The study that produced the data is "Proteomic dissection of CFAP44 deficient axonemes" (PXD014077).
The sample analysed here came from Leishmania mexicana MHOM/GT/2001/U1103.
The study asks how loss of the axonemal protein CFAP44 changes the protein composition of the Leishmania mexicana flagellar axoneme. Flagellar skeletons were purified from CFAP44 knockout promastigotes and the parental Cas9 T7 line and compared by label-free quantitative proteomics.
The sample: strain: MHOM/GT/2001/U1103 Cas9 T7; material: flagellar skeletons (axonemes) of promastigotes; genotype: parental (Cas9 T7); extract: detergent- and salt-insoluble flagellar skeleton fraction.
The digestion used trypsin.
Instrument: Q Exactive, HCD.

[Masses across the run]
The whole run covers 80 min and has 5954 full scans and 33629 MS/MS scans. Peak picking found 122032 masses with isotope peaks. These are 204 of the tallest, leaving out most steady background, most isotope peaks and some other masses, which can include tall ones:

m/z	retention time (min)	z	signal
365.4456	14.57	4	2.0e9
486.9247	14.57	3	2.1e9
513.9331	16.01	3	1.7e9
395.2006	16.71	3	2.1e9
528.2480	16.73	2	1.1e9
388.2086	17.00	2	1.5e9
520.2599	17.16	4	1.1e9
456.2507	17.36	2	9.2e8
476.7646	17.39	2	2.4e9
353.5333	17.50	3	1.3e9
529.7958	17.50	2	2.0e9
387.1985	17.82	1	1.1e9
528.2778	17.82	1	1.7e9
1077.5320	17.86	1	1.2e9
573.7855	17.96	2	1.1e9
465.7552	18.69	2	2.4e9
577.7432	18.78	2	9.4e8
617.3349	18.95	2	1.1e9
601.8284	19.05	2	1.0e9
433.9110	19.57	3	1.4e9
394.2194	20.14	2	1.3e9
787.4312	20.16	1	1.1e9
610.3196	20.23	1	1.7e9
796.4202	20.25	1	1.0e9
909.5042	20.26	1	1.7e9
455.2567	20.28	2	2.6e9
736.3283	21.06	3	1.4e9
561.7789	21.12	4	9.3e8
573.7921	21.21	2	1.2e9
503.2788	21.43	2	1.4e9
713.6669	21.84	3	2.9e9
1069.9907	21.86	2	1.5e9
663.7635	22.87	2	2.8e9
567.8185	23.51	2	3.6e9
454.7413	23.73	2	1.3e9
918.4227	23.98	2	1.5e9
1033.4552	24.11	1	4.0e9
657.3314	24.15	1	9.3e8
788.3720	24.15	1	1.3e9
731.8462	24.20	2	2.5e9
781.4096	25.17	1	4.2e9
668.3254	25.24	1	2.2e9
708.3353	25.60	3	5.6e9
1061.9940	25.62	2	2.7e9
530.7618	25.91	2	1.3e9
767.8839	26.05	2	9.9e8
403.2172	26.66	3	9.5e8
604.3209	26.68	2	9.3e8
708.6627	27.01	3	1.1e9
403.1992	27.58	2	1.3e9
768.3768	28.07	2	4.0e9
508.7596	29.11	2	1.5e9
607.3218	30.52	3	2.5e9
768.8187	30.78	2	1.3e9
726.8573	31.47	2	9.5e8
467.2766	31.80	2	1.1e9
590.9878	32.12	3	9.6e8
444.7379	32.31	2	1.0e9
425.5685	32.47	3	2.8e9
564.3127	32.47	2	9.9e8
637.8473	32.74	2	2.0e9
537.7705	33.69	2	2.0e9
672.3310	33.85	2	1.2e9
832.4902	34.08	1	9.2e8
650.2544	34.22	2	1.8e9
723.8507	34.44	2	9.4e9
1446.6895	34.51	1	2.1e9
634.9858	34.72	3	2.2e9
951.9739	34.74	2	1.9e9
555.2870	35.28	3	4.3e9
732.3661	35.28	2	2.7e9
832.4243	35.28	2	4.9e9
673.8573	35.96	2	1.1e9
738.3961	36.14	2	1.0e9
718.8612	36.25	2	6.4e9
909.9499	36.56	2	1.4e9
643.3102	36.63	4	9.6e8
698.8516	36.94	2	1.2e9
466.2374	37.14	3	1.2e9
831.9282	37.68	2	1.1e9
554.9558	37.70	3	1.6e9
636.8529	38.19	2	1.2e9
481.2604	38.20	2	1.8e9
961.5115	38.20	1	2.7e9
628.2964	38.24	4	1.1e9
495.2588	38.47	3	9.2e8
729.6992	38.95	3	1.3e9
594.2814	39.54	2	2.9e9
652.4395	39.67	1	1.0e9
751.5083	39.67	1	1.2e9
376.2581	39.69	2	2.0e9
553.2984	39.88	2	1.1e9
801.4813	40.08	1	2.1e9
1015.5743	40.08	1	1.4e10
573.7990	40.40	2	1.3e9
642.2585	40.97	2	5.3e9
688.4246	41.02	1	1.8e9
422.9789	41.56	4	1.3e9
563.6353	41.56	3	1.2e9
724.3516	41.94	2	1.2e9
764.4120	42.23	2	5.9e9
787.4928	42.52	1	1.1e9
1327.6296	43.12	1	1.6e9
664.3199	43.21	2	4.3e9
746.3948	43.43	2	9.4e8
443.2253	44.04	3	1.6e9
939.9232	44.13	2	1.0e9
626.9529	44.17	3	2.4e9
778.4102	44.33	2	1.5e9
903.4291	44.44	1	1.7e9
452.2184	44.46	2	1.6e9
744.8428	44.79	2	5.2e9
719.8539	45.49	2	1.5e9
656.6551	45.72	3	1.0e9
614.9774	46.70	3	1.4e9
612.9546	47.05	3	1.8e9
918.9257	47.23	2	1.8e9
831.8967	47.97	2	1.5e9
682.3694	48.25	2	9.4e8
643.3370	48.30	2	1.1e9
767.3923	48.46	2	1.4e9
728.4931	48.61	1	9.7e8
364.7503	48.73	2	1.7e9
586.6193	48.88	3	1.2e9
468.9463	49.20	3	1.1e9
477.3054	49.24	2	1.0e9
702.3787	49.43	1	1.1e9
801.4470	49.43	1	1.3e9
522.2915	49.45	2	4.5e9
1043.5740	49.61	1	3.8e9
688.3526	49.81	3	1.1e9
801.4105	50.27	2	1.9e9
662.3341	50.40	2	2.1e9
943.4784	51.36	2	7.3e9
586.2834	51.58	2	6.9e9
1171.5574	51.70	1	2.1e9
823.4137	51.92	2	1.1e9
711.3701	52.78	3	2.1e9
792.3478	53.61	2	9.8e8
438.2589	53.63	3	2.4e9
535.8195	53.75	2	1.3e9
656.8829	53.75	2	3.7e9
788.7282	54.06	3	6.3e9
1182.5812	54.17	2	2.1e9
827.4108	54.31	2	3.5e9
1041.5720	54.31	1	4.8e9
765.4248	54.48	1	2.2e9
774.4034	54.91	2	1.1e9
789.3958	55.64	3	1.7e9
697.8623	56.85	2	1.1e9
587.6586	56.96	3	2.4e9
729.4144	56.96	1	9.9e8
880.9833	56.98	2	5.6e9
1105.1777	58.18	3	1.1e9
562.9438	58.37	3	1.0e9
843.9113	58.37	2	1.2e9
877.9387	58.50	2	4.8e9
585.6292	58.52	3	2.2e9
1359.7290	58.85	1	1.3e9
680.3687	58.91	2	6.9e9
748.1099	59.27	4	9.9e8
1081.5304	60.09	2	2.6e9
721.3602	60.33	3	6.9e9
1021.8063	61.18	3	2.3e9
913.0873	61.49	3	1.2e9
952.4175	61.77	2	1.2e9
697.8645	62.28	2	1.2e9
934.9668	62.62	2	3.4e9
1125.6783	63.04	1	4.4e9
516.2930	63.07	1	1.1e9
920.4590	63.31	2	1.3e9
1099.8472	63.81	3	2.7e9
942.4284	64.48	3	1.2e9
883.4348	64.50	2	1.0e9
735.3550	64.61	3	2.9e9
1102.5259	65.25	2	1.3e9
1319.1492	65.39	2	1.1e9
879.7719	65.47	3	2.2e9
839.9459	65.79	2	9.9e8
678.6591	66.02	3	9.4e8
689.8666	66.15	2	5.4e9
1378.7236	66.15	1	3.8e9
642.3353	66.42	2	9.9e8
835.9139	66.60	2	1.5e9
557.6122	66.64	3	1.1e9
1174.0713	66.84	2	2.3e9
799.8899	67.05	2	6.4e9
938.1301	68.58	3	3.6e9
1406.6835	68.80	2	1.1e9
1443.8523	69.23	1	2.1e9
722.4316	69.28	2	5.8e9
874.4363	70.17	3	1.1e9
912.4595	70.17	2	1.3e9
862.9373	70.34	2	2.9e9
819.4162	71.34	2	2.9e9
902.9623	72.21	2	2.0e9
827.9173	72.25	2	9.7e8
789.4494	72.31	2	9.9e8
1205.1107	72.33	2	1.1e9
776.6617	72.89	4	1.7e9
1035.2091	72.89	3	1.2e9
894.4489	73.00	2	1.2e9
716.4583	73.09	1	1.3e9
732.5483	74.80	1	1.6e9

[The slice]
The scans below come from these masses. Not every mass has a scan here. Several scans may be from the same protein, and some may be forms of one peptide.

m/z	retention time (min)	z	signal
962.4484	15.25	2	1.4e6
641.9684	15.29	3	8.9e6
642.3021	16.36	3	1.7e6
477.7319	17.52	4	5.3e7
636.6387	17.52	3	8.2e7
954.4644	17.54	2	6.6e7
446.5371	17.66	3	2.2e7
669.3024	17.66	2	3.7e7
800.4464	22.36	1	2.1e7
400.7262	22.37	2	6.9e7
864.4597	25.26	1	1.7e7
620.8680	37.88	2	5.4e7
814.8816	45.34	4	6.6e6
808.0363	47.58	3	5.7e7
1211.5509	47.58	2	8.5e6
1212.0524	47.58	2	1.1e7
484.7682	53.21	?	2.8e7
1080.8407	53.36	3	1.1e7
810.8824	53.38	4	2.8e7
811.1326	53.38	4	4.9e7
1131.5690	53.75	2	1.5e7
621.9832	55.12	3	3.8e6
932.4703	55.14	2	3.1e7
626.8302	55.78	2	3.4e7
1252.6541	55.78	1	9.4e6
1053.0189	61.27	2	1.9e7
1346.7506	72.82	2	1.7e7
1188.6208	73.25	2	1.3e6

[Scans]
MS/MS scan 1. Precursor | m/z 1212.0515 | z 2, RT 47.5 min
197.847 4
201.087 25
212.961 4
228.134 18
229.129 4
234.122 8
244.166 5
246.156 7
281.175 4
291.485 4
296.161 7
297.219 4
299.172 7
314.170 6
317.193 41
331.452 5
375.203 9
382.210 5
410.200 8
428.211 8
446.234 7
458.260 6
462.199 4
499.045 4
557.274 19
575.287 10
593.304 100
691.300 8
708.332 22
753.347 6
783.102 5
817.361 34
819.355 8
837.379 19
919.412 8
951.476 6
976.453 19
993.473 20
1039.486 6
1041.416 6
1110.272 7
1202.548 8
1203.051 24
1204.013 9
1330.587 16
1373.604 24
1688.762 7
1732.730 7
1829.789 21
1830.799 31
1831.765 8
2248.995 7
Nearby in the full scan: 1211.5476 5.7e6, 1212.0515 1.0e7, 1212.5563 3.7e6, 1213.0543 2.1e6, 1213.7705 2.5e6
Fragment annotation:
- y2, 246.16
- y3, 317.19
- y4, 446.23
- y5, 593.30
- y6, 708.33
- y7, 837.38
- y8, 993.47
- y14(2+), 817.36
- b2, 201.09
- b3, 314.17
- b4, 428.21
- b5, 575.29
- b16, 1829.79
- y2-NH3, 229.13
- y6-NH3, 691.30
- y7-H2O, 819.36
- y8-NH3, 976.45
- y12-NH3, 1373.60
- y16-NH3, 1830.80
- b3-H2O, 296.16
- b4-H2O, 410.20
- b5-H2O, 557.27
- precursor-H2O(2+), 1202.55
- int. LN, 228.13
- int. ALN, 299.17
- int. LNF, 375.20
- precursor-H2O(2+)+i, 1203.05
Match: EALNFVDENPNADREDFEAAR selected as M+1, 0.99
Source protein: Glucose-regulated protein 78 (LMXM_28_1200, E9AZT9)

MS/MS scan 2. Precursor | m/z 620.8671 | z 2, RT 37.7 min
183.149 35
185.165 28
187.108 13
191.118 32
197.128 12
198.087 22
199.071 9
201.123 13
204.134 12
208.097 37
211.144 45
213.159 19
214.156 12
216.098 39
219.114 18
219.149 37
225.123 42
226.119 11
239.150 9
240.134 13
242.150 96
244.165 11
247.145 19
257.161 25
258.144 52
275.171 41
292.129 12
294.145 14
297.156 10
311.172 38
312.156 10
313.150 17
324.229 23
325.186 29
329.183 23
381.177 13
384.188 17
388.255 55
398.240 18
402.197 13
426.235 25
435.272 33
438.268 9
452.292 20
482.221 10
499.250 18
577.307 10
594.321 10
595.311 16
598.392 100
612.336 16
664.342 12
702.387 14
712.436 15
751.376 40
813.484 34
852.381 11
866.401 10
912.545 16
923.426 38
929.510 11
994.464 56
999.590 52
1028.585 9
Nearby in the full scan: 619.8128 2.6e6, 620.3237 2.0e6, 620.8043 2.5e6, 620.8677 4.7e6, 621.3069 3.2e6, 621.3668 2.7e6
Fragment annotation:
- y2, 275.17
- y3, 388.26
- y5, 598.39
- y6, 712.44
- y7, 813.48
- y8, 912.55
- y9, 999.59
- b2, 242.15
- b3, 329.18
- y2-H2O, 257.16
- y2-NH3, 258.14
- y7-H2O(2+), 398.24
- b2-NH3, 225.12
- b3-H2O, 311.17
- b3-NH3, 312.16
- a2, 214.16
- int. TNP, 313.15
- int. PII, 324.23
- int. NPI, 325.19
- int. SVTN, 402.20
- int. TNPI, 426.24
- int. NPII, 438.27
Match: LQSVTNPIIQK, 0.99
Source protein: Glucose-regulated protein 78 (LMXM_28_1200, E9AZT9)
Probable second peptide in the scan: VFAGDSSAIMSR/2 at m/z 620.80, with b2 247.15, y6 664.34, y7 751.38, y8 866.40, y9 923.43, y10 994.46

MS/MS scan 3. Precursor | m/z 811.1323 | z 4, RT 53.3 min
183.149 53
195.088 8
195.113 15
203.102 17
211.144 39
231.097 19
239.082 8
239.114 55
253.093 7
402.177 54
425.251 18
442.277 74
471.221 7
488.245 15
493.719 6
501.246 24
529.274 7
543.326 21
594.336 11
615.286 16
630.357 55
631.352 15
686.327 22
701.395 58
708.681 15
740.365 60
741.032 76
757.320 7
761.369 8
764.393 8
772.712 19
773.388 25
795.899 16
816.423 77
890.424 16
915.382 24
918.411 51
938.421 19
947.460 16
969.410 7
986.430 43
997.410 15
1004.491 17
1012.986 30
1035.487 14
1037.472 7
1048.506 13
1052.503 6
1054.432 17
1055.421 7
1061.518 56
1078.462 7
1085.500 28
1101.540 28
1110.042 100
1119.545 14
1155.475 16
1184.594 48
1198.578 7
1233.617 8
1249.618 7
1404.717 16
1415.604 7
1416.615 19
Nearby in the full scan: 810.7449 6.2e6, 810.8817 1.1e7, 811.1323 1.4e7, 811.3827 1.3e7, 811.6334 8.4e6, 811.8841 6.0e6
Fragment annotation:
- y4, 442.28
- y5, 543.33
- y6, 630.36
- y7, 701.40
- y8, 816.42
- y9, 947.46
- y10, 1048.51
- y11, 1119.55
- b2, 239.11
- b3, 402.18
- b4, 501.25
- b5, 615.29
- b6, 686.33
- b9, 986.43
- b9(2+), 493.72
- b10, 1085.50
- b11, 1198.58
- y4-NH3, 425.25
- y11-H2O, 1101.54
- b9-NH3, 969.41
- int. PI-CO, 183.15
- int. PI, 211.14
- int. HD, 253.09
Match: THYVNANDAVLC(+57.02)DPVHDTVATMDASTPIGR selected as M+1, 0.99
Source protein: Phosphodiesterase (LMXM_15_1480, E9AQE4)

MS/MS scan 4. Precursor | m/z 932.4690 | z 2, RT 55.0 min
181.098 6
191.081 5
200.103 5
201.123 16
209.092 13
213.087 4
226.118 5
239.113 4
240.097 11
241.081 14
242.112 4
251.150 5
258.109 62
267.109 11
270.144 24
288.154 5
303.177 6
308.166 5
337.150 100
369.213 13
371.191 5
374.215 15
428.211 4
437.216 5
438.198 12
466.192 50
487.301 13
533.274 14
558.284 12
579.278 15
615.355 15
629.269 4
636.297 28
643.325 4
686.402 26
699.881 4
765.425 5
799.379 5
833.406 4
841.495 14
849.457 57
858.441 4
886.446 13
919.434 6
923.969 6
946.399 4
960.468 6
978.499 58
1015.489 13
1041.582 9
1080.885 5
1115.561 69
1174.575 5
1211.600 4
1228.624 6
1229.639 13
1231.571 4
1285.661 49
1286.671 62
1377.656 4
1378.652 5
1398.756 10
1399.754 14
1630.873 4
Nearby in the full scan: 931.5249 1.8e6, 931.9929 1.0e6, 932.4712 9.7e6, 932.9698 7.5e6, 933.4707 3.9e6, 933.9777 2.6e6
Fragment annotation:
- y2, 303.18
- y3, 374.22
- y4, 487.30
- y5, 615.36
- y6, 686.40
- y7, 849.46
- y8, 978.50
- y9, 1115.56
- y9(2+), 558.28
- y10, 1228.62
- y11, 1285.66
- y11(2+), 643.33
- y12, 1398.76
- y12(2+), 699.88
- b2, 209.09
- b3, 337.15
- b4, 466.19
- b5, 579.28
- b6, 636.30
- b8, 886.45
- b9, 1015.49
- b12, 1377.66
- y10-NH3, 1211.60
- b2-H2O, 191.08
- b11-H2O, 1231.57
- a2, 181.10
- a4, 438.20
- precursor-NH3(2+), 923.97
- int. AQ, 200.10
- int. PQ, 226.12
- int. HE-CO, 239.11
- int. QE-H2O, 240.10
- int. LH, 251.15
- int. QE, 258.11
- int. HE, 267.11
- int. QEL, 371.19
- int. QELG, 428.21
- int. GLHE, 437.22
- y11+i, 1286.67
- b12+i, 1378.65
- y12+i, 1399.75
Match: (-17.03)-QPQELGLHEYAQLAQR, 0.99
Source protein: Phosphodiesterase (LMXM_15_1480, E9AQE4)

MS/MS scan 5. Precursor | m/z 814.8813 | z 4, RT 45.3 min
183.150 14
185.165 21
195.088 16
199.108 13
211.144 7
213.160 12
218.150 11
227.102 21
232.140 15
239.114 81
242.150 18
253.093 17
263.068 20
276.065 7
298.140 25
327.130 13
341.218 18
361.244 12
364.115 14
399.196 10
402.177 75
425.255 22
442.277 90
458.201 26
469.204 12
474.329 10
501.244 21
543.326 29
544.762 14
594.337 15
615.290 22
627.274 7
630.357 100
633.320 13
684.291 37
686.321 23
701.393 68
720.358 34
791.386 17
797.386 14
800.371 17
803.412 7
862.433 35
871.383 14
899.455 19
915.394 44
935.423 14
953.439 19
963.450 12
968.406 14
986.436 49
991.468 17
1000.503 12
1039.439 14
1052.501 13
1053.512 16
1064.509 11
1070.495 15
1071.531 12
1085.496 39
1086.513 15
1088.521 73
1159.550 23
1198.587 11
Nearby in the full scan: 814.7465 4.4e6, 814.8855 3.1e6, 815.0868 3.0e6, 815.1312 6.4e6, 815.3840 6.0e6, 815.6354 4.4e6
Fragment annotation:
- y2, 232.14
- y4, 442.28
- y5, 543.33
- y6, 630.36
- y7, 701.39
- y9, 963.45
- y10, 1064.51
- y20(2+), 1086.51
- y29(3+), 1052.50
- b2, 239.11
- b3, 402.18
- b4, 501.24
- b5, 615.29
- b6, 686.32
- b7, 800.37
- b8, 915.39
- b8(2+), 458.20
- b9, 986.44
- b10, 1085.50
- b11, 1198.59
- y4-NH3, 425.26
- y9-CH4SO, 899.46
- y10-CH4SO, 1000.50
- b9-H2O, 968.41
- int. PI-CO, 183.15
- int. VL-CO, 185.17
- int. TP, 199.11
- int. PI, 211.14
- int. VL, 213.16
- int. HD, 253.09
- int. M(+15.99)D, 263.07
- int. C(+57.02)D, 276.07
- int. TM(+15.99)D, 364.12
- int. VNAN, 399.20
Match: THYVNANDAVLC(+57.02)DPVHDTVATM(+15.99)DASTPIGR, 0.99
Source protein: Phosphodiesterase (LMXM_15_1480, E9AQE4)

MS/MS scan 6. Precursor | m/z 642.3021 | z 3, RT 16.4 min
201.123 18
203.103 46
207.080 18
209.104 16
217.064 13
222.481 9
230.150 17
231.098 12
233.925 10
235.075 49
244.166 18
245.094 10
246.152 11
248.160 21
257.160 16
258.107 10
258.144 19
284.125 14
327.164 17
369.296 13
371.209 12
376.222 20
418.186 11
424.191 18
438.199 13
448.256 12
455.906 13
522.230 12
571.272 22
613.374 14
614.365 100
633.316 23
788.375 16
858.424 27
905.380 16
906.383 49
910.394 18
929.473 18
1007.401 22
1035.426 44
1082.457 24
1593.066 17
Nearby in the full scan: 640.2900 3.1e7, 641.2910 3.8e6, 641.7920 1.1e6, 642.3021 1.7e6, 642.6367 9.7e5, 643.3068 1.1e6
Fragment annotation:
- y3, 376.22
- y6, 633.32
- y9, 858.42
- y10, 929.47
- b2, 235.08
- b5, 522.23
- y2-H2O, 257.16
- y2-NH3, 258.14
- b2-H2O, 217.06
- b3-CH4SO, 258.11
- a2, 207.08
- int. PAD, 284.13
Match: M(+15.99)SSISGHAAHAAGPADATQK selected as M+1, 0.70; or other, 0.30
Source protein: Phosphodiesterase (LMXM_15_1480, E9AQE4), if the peptide is right

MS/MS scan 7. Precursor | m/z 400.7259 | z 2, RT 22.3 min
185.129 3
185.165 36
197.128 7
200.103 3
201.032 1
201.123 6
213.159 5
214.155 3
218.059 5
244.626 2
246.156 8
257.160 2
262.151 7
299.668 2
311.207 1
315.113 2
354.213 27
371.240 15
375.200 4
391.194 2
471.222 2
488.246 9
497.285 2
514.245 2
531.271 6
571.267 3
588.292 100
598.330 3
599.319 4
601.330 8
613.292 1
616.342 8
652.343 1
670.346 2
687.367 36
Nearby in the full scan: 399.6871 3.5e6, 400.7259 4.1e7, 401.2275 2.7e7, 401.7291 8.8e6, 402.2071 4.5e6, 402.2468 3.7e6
Fragment annotation:
- y3, 371.24
- y4, 531.27
- y5, 588.29
- y6, 687.37
- b2, 213.16
- y2-NH3, 257.16
- y3-NH3, 354.21
- y4-NH3, 514.25
- y5-NH3, 571.27
- a2, 185.17
- int. PV, 197.13
- int. GC(+57.02), 218.06
- int. GC(+57.02)P, 315.11
Match: LVGC(+57.02)PVR, 0.99
Source protein: Phosphodiesterase (LMXM_15_1480, E9AQE4)

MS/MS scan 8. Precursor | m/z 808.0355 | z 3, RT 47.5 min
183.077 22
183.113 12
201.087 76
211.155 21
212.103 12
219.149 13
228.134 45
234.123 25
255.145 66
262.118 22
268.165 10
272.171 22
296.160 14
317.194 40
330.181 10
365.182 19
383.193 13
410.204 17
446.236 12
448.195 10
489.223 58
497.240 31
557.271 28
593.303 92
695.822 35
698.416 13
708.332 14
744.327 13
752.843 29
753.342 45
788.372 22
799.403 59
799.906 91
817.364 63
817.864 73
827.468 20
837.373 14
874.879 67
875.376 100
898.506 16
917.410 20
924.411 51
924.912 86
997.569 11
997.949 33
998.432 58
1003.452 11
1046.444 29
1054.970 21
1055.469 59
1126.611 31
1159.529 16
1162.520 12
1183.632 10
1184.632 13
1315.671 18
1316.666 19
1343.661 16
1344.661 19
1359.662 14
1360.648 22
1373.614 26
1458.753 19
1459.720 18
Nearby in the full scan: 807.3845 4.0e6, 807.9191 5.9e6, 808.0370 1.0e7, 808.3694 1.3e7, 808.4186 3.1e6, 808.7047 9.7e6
Fragment annotation:
- y3, 317.19
- y4, 446.24
- y5, 593.30
- y6, 708.33
- y7, 837.37
- y8(2+), 497.24
- y12(2+), 695.82
- y13(2+), 752.84
- y14(2+), 817.36
- y15(2+), 874.88
- y16(2+), 924.41
- y17(2+), 997.95
- y18(2+), 1054.97
- b2, 201.09
- y10-NH3, 1162.52
- y12-NH3, 1373.61
- y13-NH3(2+), 744.33
- b2-H2O, 183.08
- b3-H2O, 296.16
- b4-H2O, 410.20
- b5-H2O, 557.27
- y13(2+)+i, 753.34
- y14(2+)+i, 817.86
- y15(2+)+i, 875.38
- y16(2+)+i, 924.91
Match: EALNFVDENPNADREDFEAAR, 0.99
Source protein: Glucose-regulated protein 78 (LMXM_28_1200, E9AZT9)

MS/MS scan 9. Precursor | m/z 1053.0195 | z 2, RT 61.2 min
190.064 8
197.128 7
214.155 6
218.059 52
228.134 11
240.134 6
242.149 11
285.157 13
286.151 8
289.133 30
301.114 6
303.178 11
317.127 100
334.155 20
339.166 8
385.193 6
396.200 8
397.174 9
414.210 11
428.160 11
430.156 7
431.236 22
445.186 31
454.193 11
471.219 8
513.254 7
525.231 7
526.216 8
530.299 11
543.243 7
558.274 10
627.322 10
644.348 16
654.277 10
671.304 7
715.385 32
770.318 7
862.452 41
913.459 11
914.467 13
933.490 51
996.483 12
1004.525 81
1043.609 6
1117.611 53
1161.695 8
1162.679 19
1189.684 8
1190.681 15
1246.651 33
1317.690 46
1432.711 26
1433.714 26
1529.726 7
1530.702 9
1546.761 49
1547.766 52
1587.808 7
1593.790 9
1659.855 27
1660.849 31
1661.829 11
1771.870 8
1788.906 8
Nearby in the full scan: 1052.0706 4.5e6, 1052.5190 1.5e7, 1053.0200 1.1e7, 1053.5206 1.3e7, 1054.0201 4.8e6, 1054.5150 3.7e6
Fragment annotation:
- y2, 303.18
- y3, 431.24
- y4, 530.30
- y5, 644.35
- y6, 715.39
- y7, 862.45
- y8, 933.49
- y9, 1004.53
- y10, 1117.61
- y11, 1246.65
- y12, 1317.69
- y13, 1432.71
- y14, 1546.76
- y15, 1659.86
- b2, 218.06
- b3, 317.13
- b4, 445.19
- b5, 558.27
- y2-NH3, 286.15
- y3-NH3, 414.21
- y5-NH3, 627.32
- y14-NH3, 1529.73
- b4-NH3, 428.16
- b7-NH3, 770.32
- a2, 190.06
- a3, 289.13
- int. QL-CO, 214.16
- int. VQ, 228.13
- int. QL, 242.15
- int. GVQ, 285.16
- int. NDA, 301.11
- int. NDAE, 430.16
- int. QLND, 471.22
- y13+i, 1433.71
- y14+i, 1547.77
- y15+i, 1660.85
Match: C(+57.02)GVQLNDAEIAAFANVQQR selected as M+1, 0.98
Source protein: Phosphodiesterase (LMXM_15_1480, E9AQE4)

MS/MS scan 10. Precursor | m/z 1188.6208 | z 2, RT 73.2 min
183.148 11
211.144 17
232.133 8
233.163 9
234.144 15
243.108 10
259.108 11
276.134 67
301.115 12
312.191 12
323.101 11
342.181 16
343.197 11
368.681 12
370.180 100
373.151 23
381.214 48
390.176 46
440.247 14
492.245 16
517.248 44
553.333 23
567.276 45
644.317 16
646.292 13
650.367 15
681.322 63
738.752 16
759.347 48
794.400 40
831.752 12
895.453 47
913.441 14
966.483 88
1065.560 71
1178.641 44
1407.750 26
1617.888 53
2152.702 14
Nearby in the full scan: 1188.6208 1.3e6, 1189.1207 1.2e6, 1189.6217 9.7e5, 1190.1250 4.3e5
Fragment annotation:
- y2, 234.14
- y3, 381.21
- y5, 567.28
- y6, 681.32
- y7, 794.40
- y8, 895.45
- y9, 966.48
- y10, 1065.56
- y11, 1178.64
- y13, 1407.75
- y15, 1617.89
- b3, 370.18
- b4, 517.25
- b6, 759.35
- y4-H2O, 492.25
- a3, 342.18
- int. PL-CO, 183.15
- int. PL, 211.14
- int. QN, 243.11
- int. FQ, 276.13
- int. NGE, 301.12
- int. PLT, 312.19
- int. LTQ, 343.20
- int. FQN, 390.18
- int. PLTQ, 440.25
- int. PLTQI, 553.33
Match: C(+39.99)LIFQNPLTQIVATINGEFSK, 0.70; or other, 0.30
Source protein: Phosphodiesterase (LMXM_15_1480, E9AQE4), if the peptide is right

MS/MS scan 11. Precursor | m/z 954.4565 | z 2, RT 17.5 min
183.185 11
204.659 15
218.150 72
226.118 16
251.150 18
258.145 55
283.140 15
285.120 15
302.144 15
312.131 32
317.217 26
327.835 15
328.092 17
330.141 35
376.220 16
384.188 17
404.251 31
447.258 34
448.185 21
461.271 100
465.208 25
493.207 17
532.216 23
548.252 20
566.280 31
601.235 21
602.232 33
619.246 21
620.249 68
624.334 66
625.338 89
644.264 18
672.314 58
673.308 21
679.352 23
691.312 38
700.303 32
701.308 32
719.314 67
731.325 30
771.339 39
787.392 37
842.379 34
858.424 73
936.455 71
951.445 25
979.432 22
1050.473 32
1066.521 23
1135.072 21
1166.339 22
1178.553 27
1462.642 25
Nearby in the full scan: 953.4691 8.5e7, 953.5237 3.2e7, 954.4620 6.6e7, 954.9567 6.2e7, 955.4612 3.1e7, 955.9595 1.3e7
Fragment annotation:
- y3, 376.22
- y4, 447.26
- y8, 787.39
- y9, 858.42
- y11, 1066.52
- b7, 700.30
- b8, 771.34
- b9, 842.38
- b10, 979.43
- b11, 1050.47
- b16(2+), 731.33
- y2-NH3, 258.15
- a7, 672.31
- a10, 951.45
- int. AGP, 226.12
Match: MSSISGHAAHAAGPADATQK, 0.90
Source protein: Phosphodiesterase (LMXM_15_1480, E9AQE4)

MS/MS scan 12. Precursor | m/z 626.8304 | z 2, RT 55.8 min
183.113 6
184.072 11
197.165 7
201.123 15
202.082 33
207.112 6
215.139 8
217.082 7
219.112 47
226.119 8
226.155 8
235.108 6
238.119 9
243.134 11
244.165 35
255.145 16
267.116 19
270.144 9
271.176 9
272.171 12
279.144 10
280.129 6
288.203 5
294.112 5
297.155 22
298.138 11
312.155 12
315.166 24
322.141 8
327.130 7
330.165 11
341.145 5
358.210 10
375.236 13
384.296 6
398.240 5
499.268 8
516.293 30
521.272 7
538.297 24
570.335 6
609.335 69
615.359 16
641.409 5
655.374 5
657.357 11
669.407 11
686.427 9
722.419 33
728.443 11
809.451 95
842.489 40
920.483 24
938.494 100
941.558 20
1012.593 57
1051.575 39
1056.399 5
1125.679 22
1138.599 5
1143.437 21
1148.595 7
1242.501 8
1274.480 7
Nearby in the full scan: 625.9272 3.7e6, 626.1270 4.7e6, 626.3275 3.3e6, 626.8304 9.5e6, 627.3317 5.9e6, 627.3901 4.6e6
Fragment annotation:
- y2, 288.20
- y3, 375.24
- y4, 538.30
- y5, 609.34
- y6, 722.42
- y7, 809.45
- y8, 938.49
- y9, 1051.58
- b2, 202.08
- b3, 315.17
- y2-NH3, 271.18
- y3-NH3, 358.21
- y4-NH3, 521.27
- y8-H2O, 920.48
- b2-H2O, 184.07
- b3-H2O, 297.16
- b3-NH3, 298.14
- int. SL-H2O, 183.11
- int. SL, 201.12
- int. AY-CO, 207.11
- int. LE-CO, 215.14
- int. ES, 217.08
- int. AY, 235.11
- int. LE, 243.13
- int. SLE-H2O, 312.16
- int. AYS, 322.14
- int. SLE, 330.17
Match: NSLESIAYSLR, 0.99
Source protein: Glucose-regulated protein 78 (LMXM_28_1200, E9AZT9)

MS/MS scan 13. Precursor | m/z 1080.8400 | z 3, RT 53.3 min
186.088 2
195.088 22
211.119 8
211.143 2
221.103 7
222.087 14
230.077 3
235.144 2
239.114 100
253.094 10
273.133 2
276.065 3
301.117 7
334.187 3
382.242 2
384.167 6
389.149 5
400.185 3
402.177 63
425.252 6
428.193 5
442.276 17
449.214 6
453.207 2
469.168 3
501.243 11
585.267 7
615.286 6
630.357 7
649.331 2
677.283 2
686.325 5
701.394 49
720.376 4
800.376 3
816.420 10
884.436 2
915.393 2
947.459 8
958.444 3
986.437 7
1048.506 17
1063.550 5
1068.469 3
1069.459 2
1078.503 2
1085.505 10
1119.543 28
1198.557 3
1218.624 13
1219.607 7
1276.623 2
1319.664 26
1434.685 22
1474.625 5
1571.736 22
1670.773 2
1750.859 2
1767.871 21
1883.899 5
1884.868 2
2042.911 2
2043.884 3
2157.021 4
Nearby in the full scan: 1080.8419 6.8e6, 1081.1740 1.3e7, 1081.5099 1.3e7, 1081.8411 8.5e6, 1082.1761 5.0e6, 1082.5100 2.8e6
Against scan 5, the neutral mass is about 16.00 Da lighter. The peaks in common include that scan's b6, b7, b8, b9, b10, y4, y6 and y7. Moved by the same mass, divided by the ion's charge: that scan's y9 to 947.46, y10 to 1048.51, y20(2+) to 1078.50.
Fragment annotation:
- y4, 442.28
- y6, 630.36
- y7, 701.39
- y8, 816.42
- y9, 947.46
- y10, 1048.51
- y11, 1119.54
- y12, 1218.62
- y13, 1319.66
- y14, 1434.69
- y15, 1571.74
- y17, 1767.87
- y17(2+), 884.44
- y19, 2042.91
- y20(2+), 1078.50
- b2, 239.11
- b3, 402.18
- b4, 501.24
- b5, 615.29
- b6, 686.33
- b7, 800.38
- b8, 915.39
- b9, 986.44
- b10, 1085.51
- y4-NH3, 425.25
- y17-NH3, 1750.86
- b2-H2O, 221.10
- b3-H2O, 384.17
- b10-NH3, 1068.47
- a2, 211.12
- int. NA, 186.09
- int. PI, 211.14
- int. ND, 230.08
- int. HD, 253.09
- int. C(+57.02)D, 276.07
- int. PVH, 334.19
- int. LC(+57.02)D, 389.15
- int. DPVH, 449.21
- int. VHDT, 453.21
- int. PVHDTV, 649.33
Match: THYVNANDAVLC(+57.02)DPVHDTVATMDASTPIGR, 0.99
Source protein: Phosphodiesterase (LMXM_15_1480, E9AQE4)

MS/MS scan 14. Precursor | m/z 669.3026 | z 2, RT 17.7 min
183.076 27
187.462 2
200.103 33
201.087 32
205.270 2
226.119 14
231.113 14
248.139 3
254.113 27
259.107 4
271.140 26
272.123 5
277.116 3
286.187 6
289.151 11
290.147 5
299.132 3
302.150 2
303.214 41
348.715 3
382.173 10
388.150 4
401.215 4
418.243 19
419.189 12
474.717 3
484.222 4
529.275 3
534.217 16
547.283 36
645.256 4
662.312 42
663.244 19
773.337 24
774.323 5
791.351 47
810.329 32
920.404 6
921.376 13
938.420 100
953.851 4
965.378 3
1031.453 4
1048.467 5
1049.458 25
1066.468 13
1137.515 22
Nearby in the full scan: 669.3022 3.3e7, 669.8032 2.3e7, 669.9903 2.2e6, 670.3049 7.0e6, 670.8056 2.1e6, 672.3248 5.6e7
Fragment annotation:
- y2, 303.21
- y3, 418.24
- y4, 547.28
- y5, 662.31
- y6, 791.35
- y7, 938.42
- y9, 1137.52
- b2, 201.09
- b3, 272.12
- y2-NH3, 286.19
- y3-NH3, 401.22
- y4-H2O, 529.28
- y6-H2O, 773.34
- y6-NH3, 774.32
- y7-H2O, 920.40
- y8-H2O, 1048.47
- y8-NH3, 1049.46
- b2-H2O, 183.08
- b3-H2O, 254.11
- b4-H2O, 382.17
- int. AQ, 200.10
- int. FE-H2O, 259.11
- int. AAQ, 271.14
- int. FE, 277.12
Match: EAAQFEDEDRK, 0.99
Source protein: Glucose-regulated protein 78 (LMXM_28_1200, E9AZT9)

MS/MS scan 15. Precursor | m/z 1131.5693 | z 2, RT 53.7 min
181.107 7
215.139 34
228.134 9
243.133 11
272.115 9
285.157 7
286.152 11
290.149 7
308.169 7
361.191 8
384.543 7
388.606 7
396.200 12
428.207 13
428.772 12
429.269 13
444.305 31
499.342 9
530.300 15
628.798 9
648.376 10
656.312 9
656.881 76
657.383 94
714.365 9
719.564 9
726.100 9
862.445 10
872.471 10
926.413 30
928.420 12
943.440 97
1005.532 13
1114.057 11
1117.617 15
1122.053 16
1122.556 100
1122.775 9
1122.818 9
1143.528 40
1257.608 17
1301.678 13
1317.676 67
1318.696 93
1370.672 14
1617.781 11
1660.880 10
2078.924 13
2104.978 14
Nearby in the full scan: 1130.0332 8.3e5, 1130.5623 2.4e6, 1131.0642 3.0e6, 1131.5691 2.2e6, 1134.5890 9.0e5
Fragment annotation:
- y4, 530.30
- y7, 862.45
- y10, 1117.62
- y12, 1317.68
- b6, 714.37
- b8, 943.44
- b10, 1143.53
- b11(2+), 628.80
- y2-NH3, 286.15
- b8-NH3, 926.41
- precursor-NH3(2+), 1122.05
- int. AAF, 290.15
- precursor-NH3(2+)+i, 1122.56
Match: RC(+57.02)GVQLNDAEIAAFANVQQR selected as M+2, 0.90
Source protein: Phosphodiesterase (LMXM_15_1480, E9AQE4)

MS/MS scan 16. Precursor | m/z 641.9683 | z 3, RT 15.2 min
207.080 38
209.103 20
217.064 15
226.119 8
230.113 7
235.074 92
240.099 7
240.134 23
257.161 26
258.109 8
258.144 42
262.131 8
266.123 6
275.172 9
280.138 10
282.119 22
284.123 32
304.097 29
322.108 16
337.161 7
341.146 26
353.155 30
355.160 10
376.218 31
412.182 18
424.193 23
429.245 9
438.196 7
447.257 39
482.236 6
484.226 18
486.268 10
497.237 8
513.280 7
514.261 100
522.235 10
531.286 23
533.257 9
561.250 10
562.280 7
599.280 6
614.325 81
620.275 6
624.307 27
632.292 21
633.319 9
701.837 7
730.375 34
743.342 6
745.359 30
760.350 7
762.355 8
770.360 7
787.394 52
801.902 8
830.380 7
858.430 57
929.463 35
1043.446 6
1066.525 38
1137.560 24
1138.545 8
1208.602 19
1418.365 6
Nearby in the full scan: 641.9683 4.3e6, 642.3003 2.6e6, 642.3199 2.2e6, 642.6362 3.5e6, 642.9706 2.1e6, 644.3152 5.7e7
Against scan 11, the neutral mass is about 15.98 Da heavier. Recurring here: scan 11's y3, y4, y8, y9 and y11.
Fragment annotation:
- y2, 275.17
- y3, 376.22
- y4, 447.26
- y5, 562.28
- y6, 633.32
- y7, 730.38
- y8, 787.39
- y9, 858.43
- y10, 929.46
- y11, 1066.53
- y12, 1137.56
- y13, 1208.60
- y15(2+), 701.84
- y16(2+), 745.36
- y17(2+), 801.90
- b2, 235.07
- b3, 322.11
- y2-H2O, 257.16
- y2-NH3, 258.14
- y4-H2O, 429.25
- y8-NH3, 770.36
- b2-H2O, 217.06
- b3-CH4SO, 258.11
- b3-H2O, 304.10
- a2, 207.08
- int. HA, 209.10
- int. AGP, 226.12
- int. TQ, 230.11
- int. GHA, 266.12
- int. HAA, 280.14
- int. SGH, 282.12
- int. PAD, 284.12
- int. GHAA, 337.16
- int. GPAD, 341.15
- int. SGHA, 353.16
- int. PADA, 355.16
Match: M(+15.99)SSISGHAAHAAGPADATQK, 0.99
Source protein: Phosphodiesterase (LMXM_15_1480, E9AQE4)

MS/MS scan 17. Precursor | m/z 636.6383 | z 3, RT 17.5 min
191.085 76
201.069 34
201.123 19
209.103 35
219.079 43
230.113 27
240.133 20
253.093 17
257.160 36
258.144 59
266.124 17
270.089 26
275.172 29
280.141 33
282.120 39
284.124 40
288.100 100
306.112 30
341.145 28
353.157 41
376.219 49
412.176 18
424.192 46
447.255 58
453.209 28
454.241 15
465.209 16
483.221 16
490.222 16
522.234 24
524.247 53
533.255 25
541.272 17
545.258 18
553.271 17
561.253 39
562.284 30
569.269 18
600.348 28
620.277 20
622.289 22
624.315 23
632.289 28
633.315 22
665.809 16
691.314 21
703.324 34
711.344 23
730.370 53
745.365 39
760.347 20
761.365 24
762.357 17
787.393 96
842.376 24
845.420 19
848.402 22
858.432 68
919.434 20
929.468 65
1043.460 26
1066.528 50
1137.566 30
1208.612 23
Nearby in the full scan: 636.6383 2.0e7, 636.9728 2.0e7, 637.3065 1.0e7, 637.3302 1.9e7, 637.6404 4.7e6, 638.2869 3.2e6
The same neutral mass as scan 11, in a different charge state and at about the same time. Recurring here: that scan's b9, y3, y4, y8, y9 and y11.
Fragment annotation:
- y2, 275.17
- y3, 376.22
- y4, 447.26
- y5, 562.28
- y6, 633.32
- y7, 730.37
- y8, 787.39
- y9, 858.43
- y10, 929.47
- y11, 1066.53
- y12, 1137.57
- y13, 1208.61
- y16(2+), 745.37
- y18(2+), 845.42
- b2, 219.08
- b3, 306.11
- b9, 842.38
- b10(2+), 490.22
- b12(2+), 561.25
- y2-H2O, 257.16
- y2-NH3, 258.14
- y5-NH3, 545.26
- b2-H2O, 201.07
- b3-H2O, 288.10
- a2, 191.09
- int. SI, 201.12
- int. HA, 209.10
- int. TQ, 230.11
- int. GHA, 266.12
- int. HAA, 280.14
- int. SGH, 282.12
- int. PAD, 284.12
- int. GPAD, 341.15
- int. SGHA, 353.16
Match: MSSISGHAAHAAGPADATQK, 0.99
Source protein: Phosphodiesterase (LMXM_15_1480, E9AQE4)

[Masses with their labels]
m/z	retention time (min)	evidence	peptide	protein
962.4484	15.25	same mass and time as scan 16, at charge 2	M(+15.99)SSISGHAAHAAGPADATQK	Phosphodiesterase (E9AQE4)
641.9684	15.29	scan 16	M(+15.99)SSISGHAAHAAGPADATQK	Phosphodiesterase (E9AQE4)
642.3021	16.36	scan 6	M(+15.99)SSISGHAAHAAGPADATQK selected as M+1 (uncertain)	Phosphodiesterase (E9AQE4), if the peptide is right
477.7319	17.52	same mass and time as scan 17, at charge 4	MSSISGHAAHAAGPADATQK	Phosphodiesterase (E9AQE4)
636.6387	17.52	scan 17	MSSISGHAAHAAGPADATQK	Phosphodiesterase (E9AQE4)
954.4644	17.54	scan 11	MSSISGHAAHAAGPADATQK	Phosphodiesterase (E9AQE4)
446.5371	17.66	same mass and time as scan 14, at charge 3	EAAQFEDEDRK	Glucose-regulated protein 78 (E9AZT9)
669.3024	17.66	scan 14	EAAQFEDEDRK	Glucose-regulated protein 78 (E9AZT9)
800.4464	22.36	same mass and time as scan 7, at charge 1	LVGC(+57.02)PVR	Phosphodiesterase (E9AQE4)
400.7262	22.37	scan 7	LVGC(+57.02)PVR	Phosphodiesterase (E9AQE4)
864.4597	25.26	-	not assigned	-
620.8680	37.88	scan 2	LQSVTNPIIQK	Glucose-regulated protein 78 (E9AZT9)
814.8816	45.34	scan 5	THYVNANDAVLC(+57.02)DPVHDTVATM(+15.99)DASTPIGR	Phosphodiesterase (E9AQE4)
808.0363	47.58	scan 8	EALNFVDENPNADREDFEAAR	Glucose-regulated protein 78 (E9AZT9)
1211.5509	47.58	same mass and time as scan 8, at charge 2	EALNFVDENPNADREDFEAAR	Glucose-regulated protein 78 (E9AZT9)
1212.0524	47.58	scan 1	EALNFVDENPNADREDFEAAR selected as M+1	Glucose-regulated protein 78 (E9AZT9)
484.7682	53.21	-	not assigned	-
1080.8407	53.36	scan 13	THYVNANDAVLC(+57.02)DPVHDTVATMDASTPIGR	Phosphodiesterase (E9AQE4)
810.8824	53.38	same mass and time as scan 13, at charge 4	THYVNANDAVLC(+57.02)DPVHDTVATMDASTPIGR	Phosphodiesterase (E9AQE4)
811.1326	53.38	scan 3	THYVNANDAVLC(+57.02)DPVHDTVATMDASTPIGR selected as M+1	Phosphodiesterase (E9AQE4)
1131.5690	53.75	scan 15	RC(+57.02)GVQLNDAEIAAFANVQQR selected as M+2	Phosphodiesterase (E9AQE4)
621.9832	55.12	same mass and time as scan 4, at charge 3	(-17.03)-QPQELGLHEYAQLAQR	Phosphodiesterase (E9AQE4)
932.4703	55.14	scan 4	(-17.03)-QPQELGLHEYAQLAQR	Phosphodiesterase (E9AQE4)
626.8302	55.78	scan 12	NSLESIAYSLR	Glucose-regulated protein 78 (E9AZT9)
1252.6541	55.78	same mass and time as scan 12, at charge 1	NSLESIAYSLR	Glucose-regulated protein 78 (E9AZT9)
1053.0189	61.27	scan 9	C(+57.02)GVQLNDAEIAAFANVQQR selected as M+1	Phosphodiesterase (E9AQE4)
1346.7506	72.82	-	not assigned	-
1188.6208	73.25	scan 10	C(+39.99)LIFQNPLTQIVATINGEFSK (uncertain)	Phosphodiesterase (E9AQE4), if the peptide is right

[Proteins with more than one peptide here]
- Scans 1, 2, 8, 12 and 14: 4 peptides of Glucose-regulated protein 78 (LMXM_28_1200, E9AZT9). These scans cover residues 550-560, 569-579, 606-626 and 629-639 of its 658 residues.
- Scans 3, 4, 5, 7, 9, 11, 13, 15, 16 and 17: 6 peptides of Phosphodiesterase (LMXM_15_1480, E9AQE4). These scans cover residues 40-95 and 117-153 of its 930 residues. Scans 6 and 10 may belong here too.